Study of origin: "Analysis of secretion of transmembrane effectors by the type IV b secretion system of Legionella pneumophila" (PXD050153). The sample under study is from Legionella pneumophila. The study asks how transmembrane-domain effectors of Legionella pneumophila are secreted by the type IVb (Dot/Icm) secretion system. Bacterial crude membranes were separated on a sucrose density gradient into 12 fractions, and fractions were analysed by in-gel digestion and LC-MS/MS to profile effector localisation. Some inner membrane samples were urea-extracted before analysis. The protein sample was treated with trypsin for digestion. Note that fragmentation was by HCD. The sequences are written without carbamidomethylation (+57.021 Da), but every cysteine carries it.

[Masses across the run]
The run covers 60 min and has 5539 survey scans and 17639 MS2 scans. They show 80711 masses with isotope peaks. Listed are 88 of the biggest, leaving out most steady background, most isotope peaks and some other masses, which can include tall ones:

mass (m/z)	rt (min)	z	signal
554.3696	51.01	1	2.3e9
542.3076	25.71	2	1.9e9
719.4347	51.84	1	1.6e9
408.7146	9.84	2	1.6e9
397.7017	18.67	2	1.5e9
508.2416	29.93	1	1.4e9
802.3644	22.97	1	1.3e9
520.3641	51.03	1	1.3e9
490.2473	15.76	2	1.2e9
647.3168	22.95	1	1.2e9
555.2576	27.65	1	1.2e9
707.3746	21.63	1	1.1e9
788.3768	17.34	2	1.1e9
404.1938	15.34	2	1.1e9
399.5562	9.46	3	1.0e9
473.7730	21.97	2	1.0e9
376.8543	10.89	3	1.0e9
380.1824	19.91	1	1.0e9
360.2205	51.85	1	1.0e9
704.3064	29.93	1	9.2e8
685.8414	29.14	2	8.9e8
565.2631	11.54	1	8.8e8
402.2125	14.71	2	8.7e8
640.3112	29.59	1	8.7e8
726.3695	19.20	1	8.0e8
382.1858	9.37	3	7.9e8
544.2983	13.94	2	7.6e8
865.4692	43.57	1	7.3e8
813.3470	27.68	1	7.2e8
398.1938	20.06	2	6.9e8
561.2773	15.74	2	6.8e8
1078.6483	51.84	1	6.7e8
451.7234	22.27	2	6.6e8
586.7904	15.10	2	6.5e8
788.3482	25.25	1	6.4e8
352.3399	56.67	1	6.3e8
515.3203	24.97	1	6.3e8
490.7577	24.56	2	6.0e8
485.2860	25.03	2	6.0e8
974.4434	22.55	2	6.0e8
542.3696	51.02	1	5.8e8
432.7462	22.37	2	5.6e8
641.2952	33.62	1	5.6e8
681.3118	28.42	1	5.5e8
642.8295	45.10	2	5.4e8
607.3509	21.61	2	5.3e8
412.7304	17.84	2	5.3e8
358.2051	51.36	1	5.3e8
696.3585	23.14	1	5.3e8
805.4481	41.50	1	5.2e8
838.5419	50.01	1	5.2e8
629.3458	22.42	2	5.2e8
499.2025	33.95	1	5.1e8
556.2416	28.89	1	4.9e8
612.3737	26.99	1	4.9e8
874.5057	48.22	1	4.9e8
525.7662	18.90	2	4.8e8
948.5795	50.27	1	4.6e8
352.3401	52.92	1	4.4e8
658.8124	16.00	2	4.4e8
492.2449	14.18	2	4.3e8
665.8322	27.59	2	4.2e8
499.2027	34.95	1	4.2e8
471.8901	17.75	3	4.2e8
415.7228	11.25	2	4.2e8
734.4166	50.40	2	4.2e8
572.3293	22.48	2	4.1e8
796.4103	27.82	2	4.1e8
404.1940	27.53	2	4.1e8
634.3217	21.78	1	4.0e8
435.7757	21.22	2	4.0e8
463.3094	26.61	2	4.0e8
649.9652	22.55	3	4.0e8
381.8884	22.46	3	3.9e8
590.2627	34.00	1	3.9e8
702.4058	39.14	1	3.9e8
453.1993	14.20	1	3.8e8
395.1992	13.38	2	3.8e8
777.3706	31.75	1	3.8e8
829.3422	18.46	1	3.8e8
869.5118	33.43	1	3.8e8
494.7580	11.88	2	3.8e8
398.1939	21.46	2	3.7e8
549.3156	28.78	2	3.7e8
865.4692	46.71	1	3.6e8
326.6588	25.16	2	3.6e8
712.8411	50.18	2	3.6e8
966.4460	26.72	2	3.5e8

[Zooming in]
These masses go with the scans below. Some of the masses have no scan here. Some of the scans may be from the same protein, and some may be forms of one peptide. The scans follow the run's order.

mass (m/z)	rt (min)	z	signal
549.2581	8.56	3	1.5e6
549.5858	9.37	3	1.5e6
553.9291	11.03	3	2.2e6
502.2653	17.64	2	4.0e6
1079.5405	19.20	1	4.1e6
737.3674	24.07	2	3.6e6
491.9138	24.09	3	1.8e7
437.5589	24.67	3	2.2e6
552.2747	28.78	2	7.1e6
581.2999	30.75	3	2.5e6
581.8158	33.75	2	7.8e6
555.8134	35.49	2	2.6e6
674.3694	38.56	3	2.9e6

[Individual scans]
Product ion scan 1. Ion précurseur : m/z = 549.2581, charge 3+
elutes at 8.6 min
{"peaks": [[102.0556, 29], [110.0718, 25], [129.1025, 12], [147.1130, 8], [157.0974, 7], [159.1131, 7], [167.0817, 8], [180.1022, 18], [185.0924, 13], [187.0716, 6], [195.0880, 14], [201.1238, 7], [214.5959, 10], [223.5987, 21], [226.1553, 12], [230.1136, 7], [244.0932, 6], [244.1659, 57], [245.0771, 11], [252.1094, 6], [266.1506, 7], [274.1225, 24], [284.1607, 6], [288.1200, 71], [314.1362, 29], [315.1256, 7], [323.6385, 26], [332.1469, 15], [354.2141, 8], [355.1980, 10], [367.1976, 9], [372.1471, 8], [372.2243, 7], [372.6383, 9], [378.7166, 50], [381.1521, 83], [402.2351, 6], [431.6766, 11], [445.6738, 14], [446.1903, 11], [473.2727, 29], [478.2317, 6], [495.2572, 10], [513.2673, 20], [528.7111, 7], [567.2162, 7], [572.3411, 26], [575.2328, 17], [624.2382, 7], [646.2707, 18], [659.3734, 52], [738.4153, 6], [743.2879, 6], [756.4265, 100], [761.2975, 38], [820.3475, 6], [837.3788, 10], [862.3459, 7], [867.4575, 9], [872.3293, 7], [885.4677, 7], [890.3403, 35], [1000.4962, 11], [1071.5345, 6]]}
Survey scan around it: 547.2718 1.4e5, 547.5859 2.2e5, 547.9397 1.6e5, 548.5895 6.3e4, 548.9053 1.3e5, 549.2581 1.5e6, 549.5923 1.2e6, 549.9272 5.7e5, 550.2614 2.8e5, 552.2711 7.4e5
Proposed peptide: HGHNEADEPSVTQPK (confidence 99%)
Protein: 2-oxoglutarate dehydrogenase E1 component (JBJ86_08275, A0AAN5PGQ1)
Ions assigned: imm(E) at 102.06, imm(H) at 110.07, y1-H2O+ at 129.10, y1+ at 147.11, internal PS-CO at 157.10, internal PS-H2O at 167.08, internal PS at 185.09, internal AD at 187.07, b2+ at 195.09, internal VT at 201.12, b4-H2O++ at 214.60, b4++ at 223.60, y2-H2O+ at 226.16, internal TQ at 230.11, internal NE at 244.09, y2+ at 244.17, internal DE at 245.08, internal HN at 252.11, internal PSV-H2O at 266.15, internal PSV at 284.16, b5++ at 288.12, b3-H2O+ at 314.14, b6-NH3++ at 315.13, b6++ at 323.64, b3+ at 332.15, y3-H2O+ at 354.21, y3-NH3+ at 355.20, b7-H2O++ at 372.15, y3+ at 372.22, b7-NH3++ at 372.64, y7++ at 378.72, b7++ at 381.15, b8++ at 445.67, b4+ at 446.19, y4+ at 473.27, internal PSVTQ at 513.27, b10-H2O++ at 528.71, y5+ at 572.34, b5+ at 575.23, b6+ at 646.27, y6+ at 659.37, y7-H2O+ at 738.42, b7-H2O+ at 743.29, y7+ at 756.43, b7+ at 761.30, a8+ at 862.35, y8-H2O+ at 867.46, b8-H2O+ at 872.33, y8+ at 885.47, b8+ at 890.34, y9+ at 1000.50, y10+ at 1071.53

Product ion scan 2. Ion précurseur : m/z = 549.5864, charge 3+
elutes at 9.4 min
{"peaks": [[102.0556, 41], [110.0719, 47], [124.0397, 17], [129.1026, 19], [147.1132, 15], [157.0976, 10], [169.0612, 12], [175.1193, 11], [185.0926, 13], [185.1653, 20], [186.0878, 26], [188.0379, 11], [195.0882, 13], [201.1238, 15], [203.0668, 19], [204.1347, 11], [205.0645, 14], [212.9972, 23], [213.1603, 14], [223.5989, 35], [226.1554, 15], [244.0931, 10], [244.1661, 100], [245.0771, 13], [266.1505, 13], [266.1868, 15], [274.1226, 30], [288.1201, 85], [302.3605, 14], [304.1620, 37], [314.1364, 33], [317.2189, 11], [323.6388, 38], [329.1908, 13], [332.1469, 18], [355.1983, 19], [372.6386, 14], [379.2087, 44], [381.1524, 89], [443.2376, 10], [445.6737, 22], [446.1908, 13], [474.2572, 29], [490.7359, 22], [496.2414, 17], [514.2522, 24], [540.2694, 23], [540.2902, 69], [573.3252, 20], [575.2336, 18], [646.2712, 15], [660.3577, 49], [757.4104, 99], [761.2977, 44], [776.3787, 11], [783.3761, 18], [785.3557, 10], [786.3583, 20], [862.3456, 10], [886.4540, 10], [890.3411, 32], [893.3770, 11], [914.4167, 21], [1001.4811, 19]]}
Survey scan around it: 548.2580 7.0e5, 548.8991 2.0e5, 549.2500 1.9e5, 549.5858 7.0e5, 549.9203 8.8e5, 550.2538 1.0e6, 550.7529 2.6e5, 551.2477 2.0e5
Against scan 1, this peptide measures about 0.98 Da heavier. The peaks in common include that scan's b6+, b6++, b7+, b7++, b8+, b8++, y1+ and y2+. Moved by the same mass, divided by the ion's charge: that scan's y4+ to 474.26, y5+ to 573.33, y6+ to 660.36, y7+ to 757.41, y7++ to 379.21.
Proposed peptide: HGHNEADEPSVTQ(+0.98)PK (confidence 95%)
Protein: 2-oxoglutarate dehydrogenase E1 component (JBJ86_08275, A0AAN5PGQ1)
Ions assigned: imm(E) at 102.06, imm(H) at 110.07, y1-H2O+ at 129.10, y1+ at 147.11, internal PS-CO at 157.10, internal PS at 185.09, b2+ at 195.09, internal VT at 201.12, b4++ at 223.60, y2-H2O+ at 226.16, internal NE at 244.09, y2+ at 244.17, internal DE at 245.08, b5++ at 288.12, b3-H2O+ at 314.14, b6++ at 323.64, b3+ at 332.15, y3-H2O+ at 355.20, b7-NH3++ at 372.64, y7++ at 379.21, b7++ at 381.15, b8++ at 445.67, b4+ at 446.19, y4+ at 474.26, internal PSVTQ(+0.98) at 514.25, y5+ at 573.33, b5+ at 575.23, b6+ at 646.27, y6+ at 660.36, y7+ at 757.41, b7+ at 761.30, a8+ at 862.35, y8+ at 886.45, b8+ at 890.34, y9+ at 1001.48

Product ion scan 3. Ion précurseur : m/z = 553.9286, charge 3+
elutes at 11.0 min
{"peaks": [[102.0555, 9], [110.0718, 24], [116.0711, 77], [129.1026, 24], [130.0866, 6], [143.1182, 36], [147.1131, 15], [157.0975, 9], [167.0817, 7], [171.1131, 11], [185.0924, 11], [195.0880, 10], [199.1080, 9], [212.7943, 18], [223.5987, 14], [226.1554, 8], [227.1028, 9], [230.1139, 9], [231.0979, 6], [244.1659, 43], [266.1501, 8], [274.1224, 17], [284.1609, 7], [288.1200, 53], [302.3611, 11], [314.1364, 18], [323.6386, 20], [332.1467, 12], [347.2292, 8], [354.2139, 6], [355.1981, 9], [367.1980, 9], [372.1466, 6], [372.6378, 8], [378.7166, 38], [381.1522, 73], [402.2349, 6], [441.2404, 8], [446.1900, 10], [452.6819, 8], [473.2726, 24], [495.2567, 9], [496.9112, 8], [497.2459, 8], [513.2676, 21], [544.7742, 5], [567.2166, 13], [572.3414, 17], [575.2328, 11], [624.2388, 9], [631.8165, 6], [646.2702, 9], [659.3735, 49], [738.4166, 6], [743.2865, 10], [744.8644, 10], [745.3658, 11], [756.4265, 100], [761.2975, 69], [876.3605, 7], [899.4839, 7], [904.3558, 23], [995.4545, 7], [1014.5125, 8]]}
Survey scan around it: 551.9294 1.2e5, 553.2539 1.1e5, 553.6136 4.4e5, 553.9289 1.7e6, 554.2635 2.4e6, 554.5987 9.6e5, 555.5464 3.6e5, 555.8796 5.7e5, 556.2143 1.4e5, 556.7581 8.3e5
Against scan 1, this peptide measures about 14.01 Da heavier. Shared peaks include scan 1's b7++, y1+, y2+, y4+, y5+, y6+, y7+ and y7++. Moved by the same mass, divided by the ion's charge: scan 1's b8+ to 904.36, b8++ to 452.68, y8+ to 899.48, y9+ to 1014.51.
Proposed peptide: HGHNEADE(+14.02)PSVTQPK (confidence 90%)
Protein: 2-oxoglutarate dehydrogenase E1 component (JBJ86_08275, A0AAN5PGQ1)
Ions assigned: imm(E) at 102.06, imm(H) at 110.07, y1-H2O+ at 129.10, y1-NH3+ at 130.09, y1+ at 147.11, internal PS-CO at 157.10, internal PS-H2O at 167.08, internal PS at 185.09, b2+ at 195.09, b4++ at 223.60, y2-H2O+ at 226.16, internal TQ at 230.11, y2+ at 244.17, internal PSV-H2O at 266.15, internal PSV at 284.16, b5++ at 288.12, b3-H2O+ at 314.14, b6++ at 323.64, b3+ at 332.15, y3-H2O+ at 354.21, y3-NH3+ at 355.20, b7-H2O++ at 372.15, b7-NH3++ at 372.64, y7++ at 378.72, b7++ at 381.15, y8-H2O++ at 441.24, b4+ at 446.19, b8++ at 452.68, y4+ at 473.27, internal PSVTQ at 513.27, y5+ at 572.34, b5+ at 575.23, b6+ at 646.27, y6+ at 659.37, y7-H2O+ at 738.42, b7-H2O+ at 743.29, y7+ at 756.43, b7+ at 761.30, a8+ at 876.36, y8+ at 899.48, b8+ at 904.36, y9+ at 1014.51

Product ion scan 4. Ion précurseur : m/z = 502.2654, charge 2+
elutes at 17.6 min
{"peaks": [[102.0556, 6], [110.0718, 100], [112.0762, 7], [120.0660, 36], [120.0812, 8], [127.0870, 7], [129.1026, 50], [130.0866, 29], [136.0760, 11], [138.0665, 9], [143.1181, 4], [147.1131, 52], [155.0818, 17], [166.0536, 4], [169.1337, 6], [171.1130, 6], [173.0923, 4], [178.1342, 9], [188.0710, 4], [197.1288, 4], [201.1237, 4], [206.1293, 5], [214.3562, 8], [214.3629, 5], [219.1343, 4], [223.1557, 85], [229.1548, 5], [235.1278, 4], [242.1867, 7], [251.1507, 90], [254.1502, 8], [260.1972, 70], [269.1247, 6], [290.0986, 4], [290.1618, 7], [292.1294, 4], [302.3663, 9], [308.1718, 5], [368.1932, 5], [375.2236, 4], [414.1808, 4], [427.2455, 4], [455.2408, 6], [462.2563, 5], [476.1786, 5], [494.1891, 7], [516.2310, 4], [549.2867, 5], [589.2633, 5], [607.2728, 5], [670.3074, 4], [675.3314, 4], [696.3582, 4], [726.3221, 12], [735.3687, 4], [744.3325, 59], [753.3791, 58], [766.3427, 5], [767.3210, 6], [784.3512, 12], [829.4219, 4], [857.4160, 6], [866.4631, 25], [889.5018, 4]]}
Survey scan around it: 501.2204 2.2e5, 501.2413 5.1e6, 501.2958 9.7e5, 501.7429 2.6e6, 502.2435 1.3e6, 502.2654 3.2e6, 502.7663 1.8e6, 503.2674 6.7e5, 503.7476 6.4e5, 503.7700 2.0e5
Proposed peptide: HLGFSSDIK (confidence 99%)
Protein: 2-oxoglutarate dehydrogenase E1 component (JBJ86_08275, A0AAN5PGQ1)
Ions assigned: imm(H) at 110.07, imm(F) at 120.08, y1-H2O+ at 129.10, y1-NH3+ at 130.09, internal LG-CO at 143.12, y1+ at 147.11, internal LG at 171.11, a2+ at 223.16, y2-H2O+ at 242.19, b2+ at 251.15, y2+ at 260.20, internal SSD at 290.10, b3-H2O+ at 290.16, internal GFS at 292.13, b3+ at 308.17, y3+ at 375.22, a4+ at 427.25, b4+ at 455.24, y4+ at 462.26, y5+ at 549.29, y6+ at 696.36, b7-H2O+ at 726.32, y7-H2O+ at 735.37, b7+ at 744.33, y7+ at 753.38, a8+ at 829.42, b8+ at 857.42, y8+ at 866.46

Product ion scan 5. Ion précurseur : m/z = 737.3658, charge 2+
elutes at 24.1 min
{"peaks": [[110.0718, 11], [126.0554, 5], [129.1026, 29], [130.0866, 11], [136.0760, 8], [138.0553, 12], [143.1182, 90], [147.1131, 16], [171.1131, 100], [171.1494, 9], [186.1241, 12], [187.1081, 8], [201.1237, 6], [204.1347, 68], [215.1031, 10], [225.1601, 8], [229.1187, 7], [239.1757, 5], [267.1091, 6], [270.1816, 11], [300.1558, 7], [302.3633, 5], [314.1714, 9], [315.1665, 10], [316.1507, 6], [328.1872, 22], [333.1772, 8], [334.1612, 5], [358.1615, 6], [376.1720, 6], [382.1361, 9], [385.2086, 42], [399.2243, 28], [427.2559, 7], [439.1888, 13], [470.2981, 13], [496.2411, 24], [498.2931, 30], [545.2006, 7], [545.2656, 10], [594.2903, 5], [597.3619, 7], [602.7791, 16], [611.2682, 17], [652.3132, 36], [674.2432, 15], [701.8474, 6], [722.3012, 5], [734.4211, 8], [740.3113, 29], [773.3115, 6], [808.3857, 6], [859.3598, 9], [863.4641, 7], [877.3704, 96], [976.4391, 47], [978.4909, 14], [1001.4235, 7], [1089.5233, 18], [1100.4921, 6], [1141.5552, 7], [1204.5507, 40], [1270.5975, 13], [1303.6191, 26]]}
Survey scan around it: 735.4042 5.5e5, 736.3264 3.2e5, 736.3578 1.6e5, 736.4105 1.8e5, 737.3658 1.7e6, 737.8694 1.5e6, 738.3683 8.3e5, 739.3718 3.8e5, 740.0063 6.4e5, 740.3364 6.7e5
Proposed peptide: AVVDLVHEDYEGK (confidence 99%)
Protein: 2-oxoglutarate dehydrogenase E1 component (JBJ86_08275, A0AAN5PGQ1)
Ions assigned: imm(H) at 110.07, y1-H2O+ at 129.10, y1-NH3+ at 130.09, imm(Y) at 136.08, a2+ at 143.12, y1+ at 147.11, b2+ at 171.11, y2-H2O+ at 186.12, y2-NH3+ at 187.11, internal DL-CO at 201.12, y2+ at 204.13, internal VD at 215.10, internal DL at 229.12, internal HE at 267.11, b3+ at 270.18, internal VVD at 314.17, y3-H2O+ at 315.17, y3-NH3+ at 316.15, internal VDL at 328.19, y3+ at 333.18, internal HED at 382.14, b4+ at 385.21, internal VVDL at 427.26, y7++ at 439.19, a5+ at 470.30, y4+ at 496.24, b5+ at 498.29, internal HEDY at 545.20, y9++ at 545.27, b6+ at 597.36, y10++ at 602.78, y5+ at 611.27, y11++ at 652.31, y12++ at 701.85, y6-H2O+ at 722.30, b7+ at 734.42, y6+ at 740.31, y7-H2O+ at 859.36, b8+ at 863.46, y7+ at 877.37, y8+ at 976.44, b9+ at 978.49, y9+ at 1089.52, b10+ at 1141.56, y10+ at 1204.55, b11+ at 1270.60, y11+ at 1303.62

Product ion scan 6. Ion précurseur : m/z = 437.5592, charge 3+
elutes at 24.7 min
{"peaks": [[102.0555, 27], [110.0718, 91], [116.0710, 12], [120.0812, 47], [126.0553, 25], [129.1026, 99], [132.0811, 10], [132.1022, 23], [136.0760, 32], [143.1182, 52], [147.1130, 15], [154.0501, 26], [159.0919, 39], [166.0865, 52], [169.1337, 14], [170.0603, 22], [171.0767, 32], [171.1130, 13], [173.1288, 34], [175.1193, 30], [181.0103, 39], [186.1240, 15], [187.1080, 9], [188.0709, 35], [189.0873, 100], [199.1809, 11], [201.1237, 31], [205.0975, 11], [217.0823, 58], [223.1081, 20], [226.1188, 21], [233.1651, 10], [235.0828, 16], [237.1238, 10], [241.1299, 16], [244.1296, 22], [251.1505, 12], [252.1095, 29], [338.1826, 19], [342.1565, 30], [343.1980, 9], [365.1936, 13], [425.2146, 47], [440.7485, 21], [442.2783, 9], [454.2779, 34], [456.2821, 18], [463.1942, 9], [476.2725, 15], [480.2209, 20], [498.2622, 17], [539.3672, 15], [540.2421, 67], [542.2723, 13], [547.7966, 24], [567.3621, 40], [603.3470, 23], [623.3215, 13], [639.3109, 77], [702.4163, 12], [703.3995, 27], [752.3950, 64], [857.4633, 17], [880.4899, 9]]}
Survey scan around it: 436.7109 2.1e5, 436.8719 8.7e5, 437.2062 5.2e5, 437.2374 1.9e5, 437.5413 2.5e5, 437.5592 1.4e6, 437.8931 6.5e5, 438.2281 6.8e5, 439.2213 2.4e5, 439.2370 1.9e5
Proposed peptide: SEVDKLVDSYR (confidence 99%)
Protein: 2-oxoglutarate dehydrogenase E1 component (JBJ86_08275, A0AAN5PGQ1)
Ions assigned: imm(E) at 102.06, imm(Y) at 136.08, y1+ at 175.12, a2+ at 189.09, b2+ at 217.08, y2+ at 338.18, internal VDK at 343.20, y3+ at 425.21, y7++ at 440.75, internal VDKL at 456.28, y8++ at 498.26, y4+ at 540.24, y9++ at 547.80, y5+ at 639.31, y6+ at 752.40, y7+ at 880.49

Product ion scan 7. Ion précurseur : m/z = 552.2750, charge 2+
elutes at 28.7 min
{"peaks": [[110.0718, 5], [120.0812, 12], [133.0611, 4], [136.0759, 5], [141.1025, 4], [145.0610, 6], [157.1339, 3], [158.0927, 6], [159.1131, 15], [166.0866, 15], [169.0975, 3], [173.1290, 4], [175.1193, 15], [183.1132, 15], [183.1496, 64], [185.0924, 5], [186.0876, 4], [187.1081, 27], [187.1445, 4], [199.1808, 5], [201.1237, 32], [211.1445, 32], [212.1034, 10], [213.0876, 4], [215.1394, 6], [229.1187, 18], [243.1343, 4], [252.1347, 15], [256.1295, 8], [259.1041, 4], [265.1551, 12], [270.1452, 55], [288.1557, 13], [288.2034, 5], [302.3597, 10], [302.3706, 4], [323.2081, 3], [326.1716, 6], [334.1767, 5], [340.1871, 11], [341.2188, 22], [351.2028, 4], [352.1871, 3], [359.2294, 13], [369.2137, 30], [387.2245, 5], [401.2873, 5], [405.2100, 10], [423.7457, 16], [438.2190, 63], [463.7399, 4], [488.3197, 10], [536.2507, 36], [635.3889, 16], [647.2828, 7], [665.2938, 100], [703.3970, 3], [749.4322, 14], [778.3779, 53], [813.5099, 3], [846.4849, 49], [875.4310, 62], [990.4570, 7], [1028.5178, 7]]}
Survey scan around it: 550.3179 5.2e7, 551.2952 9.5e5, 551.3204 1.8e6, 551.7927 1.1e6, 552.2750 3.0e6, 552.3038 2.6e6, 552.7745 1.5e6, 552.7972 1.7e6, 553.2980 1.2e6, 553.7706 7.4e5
Proposed peptide: LDPLEMTER (confidence 99%)
Protein: 2-oxoglutarate dehydrogenase E1 component (JBJ86_08275, A0AAN5PGQ1)
Ions assigned: y1-NH3+ at 158.09, y1+ at 175.12, internal PL-CO at 183.15, internal DP-CO at 185.09, a2+ at 201.12, internal PL at 211.14, internal DP at 213.09, internal LE-CO at 215.14, b2+ at 229.12, internal LE at 243.13, b3+ at 326.17, internal PLE at 340.19, y3+ at 405.21, y7++ at 438.22, y4+ at 536.25, y5-H2O+ at 647.28, y5+ at 665.29, y6+ at 778.38, y7+ at 875.43, y8+ at 990.46

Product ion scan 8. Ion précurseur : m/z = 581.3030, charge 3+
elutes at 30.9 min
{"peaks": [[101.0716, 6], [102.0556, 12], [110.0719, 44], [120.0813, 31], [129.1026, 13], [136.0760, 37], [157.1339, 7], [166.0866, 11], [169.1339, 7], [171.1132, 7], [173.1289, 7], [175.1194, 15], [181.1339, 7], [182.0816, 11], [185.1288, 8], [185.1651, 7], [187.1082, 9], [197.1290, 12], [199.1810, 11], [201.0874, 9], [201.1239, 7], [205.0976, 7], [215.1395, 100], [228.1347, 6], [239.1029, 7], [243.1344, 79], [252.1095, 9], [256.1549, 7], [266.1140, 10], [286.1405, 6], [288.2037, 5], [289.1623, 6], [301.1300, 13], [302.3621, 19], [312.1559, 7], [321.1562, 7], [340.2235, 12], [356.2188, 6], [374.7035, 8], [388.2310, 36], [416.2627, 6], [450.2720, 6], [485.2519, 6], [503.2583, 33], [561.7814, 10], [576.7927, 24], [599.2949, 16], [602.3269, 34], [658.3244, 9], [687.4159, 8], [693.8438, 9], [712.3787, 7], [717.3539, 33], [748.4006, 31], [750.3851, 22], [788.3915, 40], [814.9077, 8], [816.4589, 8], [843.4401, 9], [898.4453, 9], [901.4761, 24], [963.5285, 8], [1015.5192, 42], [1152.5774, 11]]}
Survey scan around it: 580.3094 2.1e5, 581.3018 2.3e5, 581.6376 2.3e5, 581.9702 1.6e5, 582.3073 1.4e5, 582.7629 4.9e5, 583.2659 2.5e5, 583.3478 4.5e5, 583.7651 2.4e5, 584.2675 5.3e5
Proposed peptide: LELAYHNLADVDVNR (confidence 99%)
Protein: 2-oxoglutarate dehydrogenase E1 component (JBJ86_08275, A0AAN5PGQ1)
Ions assigned: imm(E) at 102.06, imm(H) at 110.07, imm(Y) at 136.08, internal LA-CO at 157.13, y1+ at 175.12, internal LA at 185.13, a2+ at 215.14, internal NL at 228.13, b2+ at 243.13, internal HN at 252.11, internal ADV at 286.14, y2+ at 289.16, internal YH at 301.13, b3+ at 356.22, y3+ at 388.23, y4-H2O+ at 485.25, y4+ at 503.26, b10-H2O++ at 561.78, y10++ at 576.79, y5+ at 602.33, y11++ at 658.32, y12++ at 693.84, y6+ at 717.35, y13++ at 750.39, y7+ at 788.39, y14++ at 814.91, y8+ at 901.48, y9+ at 1015.52, y10+ at 1152.58

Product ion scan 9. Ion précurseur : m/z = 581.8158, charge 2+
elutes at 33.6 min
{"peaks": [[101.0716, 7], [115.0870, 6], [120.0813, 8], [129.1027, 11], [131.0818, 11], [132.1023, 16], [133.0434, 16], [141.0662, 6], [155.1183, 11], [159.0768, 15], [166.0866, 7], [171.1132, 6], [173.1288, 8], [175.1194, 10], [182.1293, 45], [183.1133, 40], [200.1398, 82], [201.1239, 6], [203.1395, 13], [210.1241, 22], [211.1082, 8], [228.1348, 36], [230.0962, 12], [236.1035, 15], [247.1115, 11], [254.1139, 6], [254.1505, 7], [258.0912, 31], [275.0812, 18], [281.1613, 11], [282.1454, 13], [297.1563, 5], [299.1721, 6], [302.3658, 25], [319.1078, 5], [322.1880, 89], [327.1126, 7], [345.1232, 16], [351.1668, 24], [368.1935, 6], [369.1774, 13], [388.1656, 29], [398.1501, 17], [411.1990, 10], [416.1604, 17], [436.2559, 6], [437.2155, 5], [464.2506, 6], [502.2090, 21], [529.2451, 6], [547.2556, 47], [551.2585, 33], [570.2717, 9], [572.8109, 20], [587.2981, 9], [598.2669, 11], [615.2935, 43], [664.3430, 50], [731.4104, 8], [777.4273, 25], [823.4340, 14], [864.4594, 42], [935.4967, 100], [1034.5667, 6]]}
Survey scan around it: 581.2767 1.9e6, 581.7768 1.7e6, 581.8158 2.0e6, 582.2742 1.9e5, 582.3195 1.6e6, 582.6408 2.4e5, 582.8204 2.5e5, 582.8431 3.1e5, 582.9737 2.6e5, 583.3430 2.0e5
Proposed peptide: QVASLINDFR (confidence 99%)
Protein: 2-oxoglutarate dehydrogenase E1 component (JBJ86_08275, A0AAN5PGQ1)
Ions assigned: a1+ at 101.07, imm(F) at 120.08, internal AS-CO at 131.08, internal AS-H2O at 141.07, internal AS at 159.08, internal VA at 171.11, internal SL-CO at 173.13, y1+ at 175.12, internal SL-H2O at 183.11, a2+ at 200.14, internal SL at 201.12, b2-H2O+ at 210.12, b2-NH3+ at 211.11, b2+ at 228.13, b3-H2O+ at 281.16, b3-NH3+ at 282.15, b3+ at 299.17, y2+ at 322.19, b4-H2O+ at 368.19, b4-NH3+ at 369.18, y3+ at 437.22, y4+ at 551.26, p-H2O++ at 572.81, y5+ at 664.34, y6+ at 777.43, b8-H2O+ at 823.43, y7+ at 864.46, y8+ at 935.50, y9+ at 1034.57

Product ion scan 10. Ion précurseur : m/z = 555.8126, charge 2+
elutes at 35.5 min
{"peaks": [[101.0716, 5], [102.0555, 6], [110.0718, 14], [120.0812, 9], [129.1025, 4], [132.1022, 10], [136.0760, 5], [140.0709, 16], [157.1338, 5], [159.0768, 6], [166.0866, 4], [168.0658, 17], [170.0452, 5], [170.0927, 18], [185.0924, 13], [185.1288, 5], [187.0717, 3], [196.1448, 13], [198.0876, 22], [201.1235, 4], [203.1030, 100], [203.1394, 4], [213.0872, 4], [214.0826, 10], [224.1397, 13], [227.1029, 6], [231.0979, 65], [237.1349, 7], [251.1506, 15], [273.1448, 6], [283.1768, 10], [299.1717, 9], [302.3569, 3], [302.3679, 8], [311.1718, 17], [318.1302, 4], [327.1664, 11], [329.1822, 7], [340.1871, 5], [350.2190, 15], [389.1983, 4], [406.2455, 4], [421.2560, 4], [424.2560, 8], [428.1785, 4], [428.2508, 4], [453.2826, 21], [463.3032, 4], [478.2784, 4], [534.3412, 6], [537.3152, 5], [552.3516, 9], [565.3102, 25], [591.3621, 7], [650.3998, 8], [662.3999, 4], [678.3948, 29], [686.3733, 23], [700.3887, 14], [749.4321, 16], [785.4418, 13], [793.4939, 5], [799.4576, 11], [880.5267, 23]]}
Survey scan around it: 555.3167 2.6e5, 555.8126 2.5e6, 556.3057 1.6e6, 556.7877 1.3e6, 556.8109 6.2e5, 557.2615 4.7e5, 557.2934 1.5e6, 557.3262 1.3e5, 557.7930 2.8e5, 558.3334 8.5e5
Proposed peptide: TESGAIVHLAL (confidence 99%)
Protein: 2-oxoglutarate dehydrogenase E1 component (JBJ86_08275, A0AAN5PGQ1)
Ions assigned: imm(E) at 102.06, imm(H) at 110.07, y1+ at 132.10, y2-H2O+ at 185.13, a2+ at 203.10, y2+ at 203.14, b2-H2O+ at 213.09, b2+ at 231.10, b3+ at 318.13, internal SGAI at 329.18, internal IVH at 350.22, b8-H2O++ at 389.20, internal AIVH at 421.26, b5-H2O+ at 428.18, y4+ at 453.28, internal IVHL at 463.30, y5+ at 552.35, y8+ at 793.49, y9+ at 880.53

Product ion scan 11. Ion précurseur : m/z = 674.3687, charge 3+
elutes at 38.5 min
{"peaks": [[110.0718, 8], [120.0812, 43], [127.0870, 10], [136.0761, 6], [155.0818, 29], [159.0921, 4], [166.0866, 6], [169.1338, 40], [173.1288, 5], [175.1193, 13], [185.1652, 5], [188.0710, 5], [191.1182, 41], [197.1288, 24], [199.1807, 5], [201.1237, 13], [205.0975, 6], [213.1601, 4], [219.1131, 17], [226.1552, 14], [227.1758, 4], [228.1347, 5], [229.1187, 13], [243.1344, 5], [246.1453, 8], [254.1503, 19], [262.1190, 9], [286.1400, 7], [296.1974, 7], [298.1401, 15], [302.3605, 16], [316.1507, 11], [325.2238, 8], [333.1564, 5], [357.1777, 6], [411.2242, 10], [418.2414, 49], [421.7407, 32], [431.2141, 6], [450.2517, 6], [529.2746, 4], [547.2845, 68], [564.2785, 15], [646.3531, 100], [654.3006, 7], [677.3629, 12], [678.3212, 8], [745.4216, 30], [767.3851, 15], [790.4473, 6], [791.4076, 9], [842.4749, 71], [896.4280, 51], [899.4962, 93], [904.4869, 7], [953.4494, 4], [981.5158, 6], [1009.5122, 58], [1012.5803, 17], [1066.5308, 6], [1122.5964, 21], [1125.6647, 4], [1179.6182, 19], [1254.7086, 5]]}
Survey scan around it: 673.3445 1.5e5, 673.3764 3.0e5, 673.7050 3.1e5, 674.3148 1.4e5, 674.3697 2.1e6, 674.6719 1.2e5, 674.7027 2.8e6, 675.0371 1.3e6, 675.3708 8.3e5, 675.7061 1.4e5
Proposed peptide: AFNPSHLEIIGPVVEGSVR (confidence 99%)
Protein: 2-oxoglutarate dehydrogenase E1 component (JBJ86_08275, A0AAN5PGQ1)
Ions assigned: imm(H) at 110.07, imm(F) at 120.08, internal GP-CO at 127.09, internal GP at 155.08, internal PV-CO at 169.13, y1+ at 175.12, a2+ at 191.12, internal PV at 197.13, internal II-CO at 199.18, internal VE-CO at 201.12, b2+ at 219.11, internal II at 227.18, internal VE at 229.12, internal LE at 243.13, internal GPV at 254.15, internal FN at 262.12, internal VEG at 286.14, internal PVV at 296.20, b3+ at 333.16, y4+ at 418.24, y8++ at 421.74, y9++ at 450.25, y5-H2O+ at 529.27, y5+ at 547.28, internal PSHLE at 564.28, y6+ at 646.35, b6+ at 654.30, internal PSHLEI at 677.36, y7+ at 745.42, b7+ at 767.39, y8+ at 842.47, b8+ at 896.43, y9+ at 899.50, a9+ at 981.52, b9+ at 1009.51, y10+ at 1012.58, b10+ at 1122.60, y11+ at 1125.66, b11+ at 1179.62, y12+ at 1254.71

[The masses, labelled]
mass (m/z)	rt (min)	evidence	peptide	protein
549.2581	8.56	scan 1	HGHNEADEPSVTQPK	2-oxoglutarate dehydrogenase E1 component (A0AAN5PGQ1)
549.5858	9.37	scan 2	HGHNEADEPSVTQ(+0.98)PK	2-oxoglutarate dehydrogenase E1 component (A0AAN5PGQ1)
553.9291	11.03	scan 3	HGHNEADE(+14.02)PSVTQPK	2-oxoglutarate dehydrogenase E1 component (A0AAN5PGQ1)
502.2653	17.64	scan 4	HLGFSSDIK	2-oxoglutarate dehydrogenase E1 component (A0AAN5PGQ1)
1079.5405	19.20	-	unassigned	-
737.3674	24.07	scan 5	AVVDLVHEDYEGK	2-oxoglutarate dehydrogenase E1 component (A0AAN5PGQ1)
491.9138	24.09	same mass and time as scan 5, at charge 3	AVVDLVHEDYEGK	2-oxoglutarate dehydrogenase E1 component (A0AAN5PGQ1)
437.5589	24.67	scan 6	SEVDKLVDSYR	2-oxoglutarate dehydrogenase E1 component (A0AAN5PGQ1)
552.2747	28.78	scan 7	LDPLEMTER	2-oxoglutarate dehydrogenase E1 component (A0AAN5PGQ1)
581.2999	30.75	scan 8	LELAYHNLADVDVNR	2-oxoglutarate dehydrogenase E1 component (A0AAN5PGQ1)
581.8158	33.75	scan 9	QVASLINDFR	2-oxoglutarate dehydrogenase E1 component (A0AAN5PGQ1)
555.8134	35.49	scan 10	TESGAIVHLAL	2-oxoglutarate dehydrogenase E1 component (A0AAN5PGQ1)
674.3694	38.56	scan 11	AFNPSHLEIIGPVVEGSVR	2-oxoglutarate dehydrogenase E1 component (A0AAN5PGQ1)

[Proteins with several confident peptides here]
- Scans 1, 2, 3, 4, 5, 6, 7, 8, 9, 10 and 11: 9 peptides of 2-oxoglutarate dehydrogenase E1 component (JBJ86_08275, A0AAN5PGQ1). These scans cover residues 96-105, 114-122, 128-142, 303-341, 465-479, 507-517 and 525-537 of its 944 residues.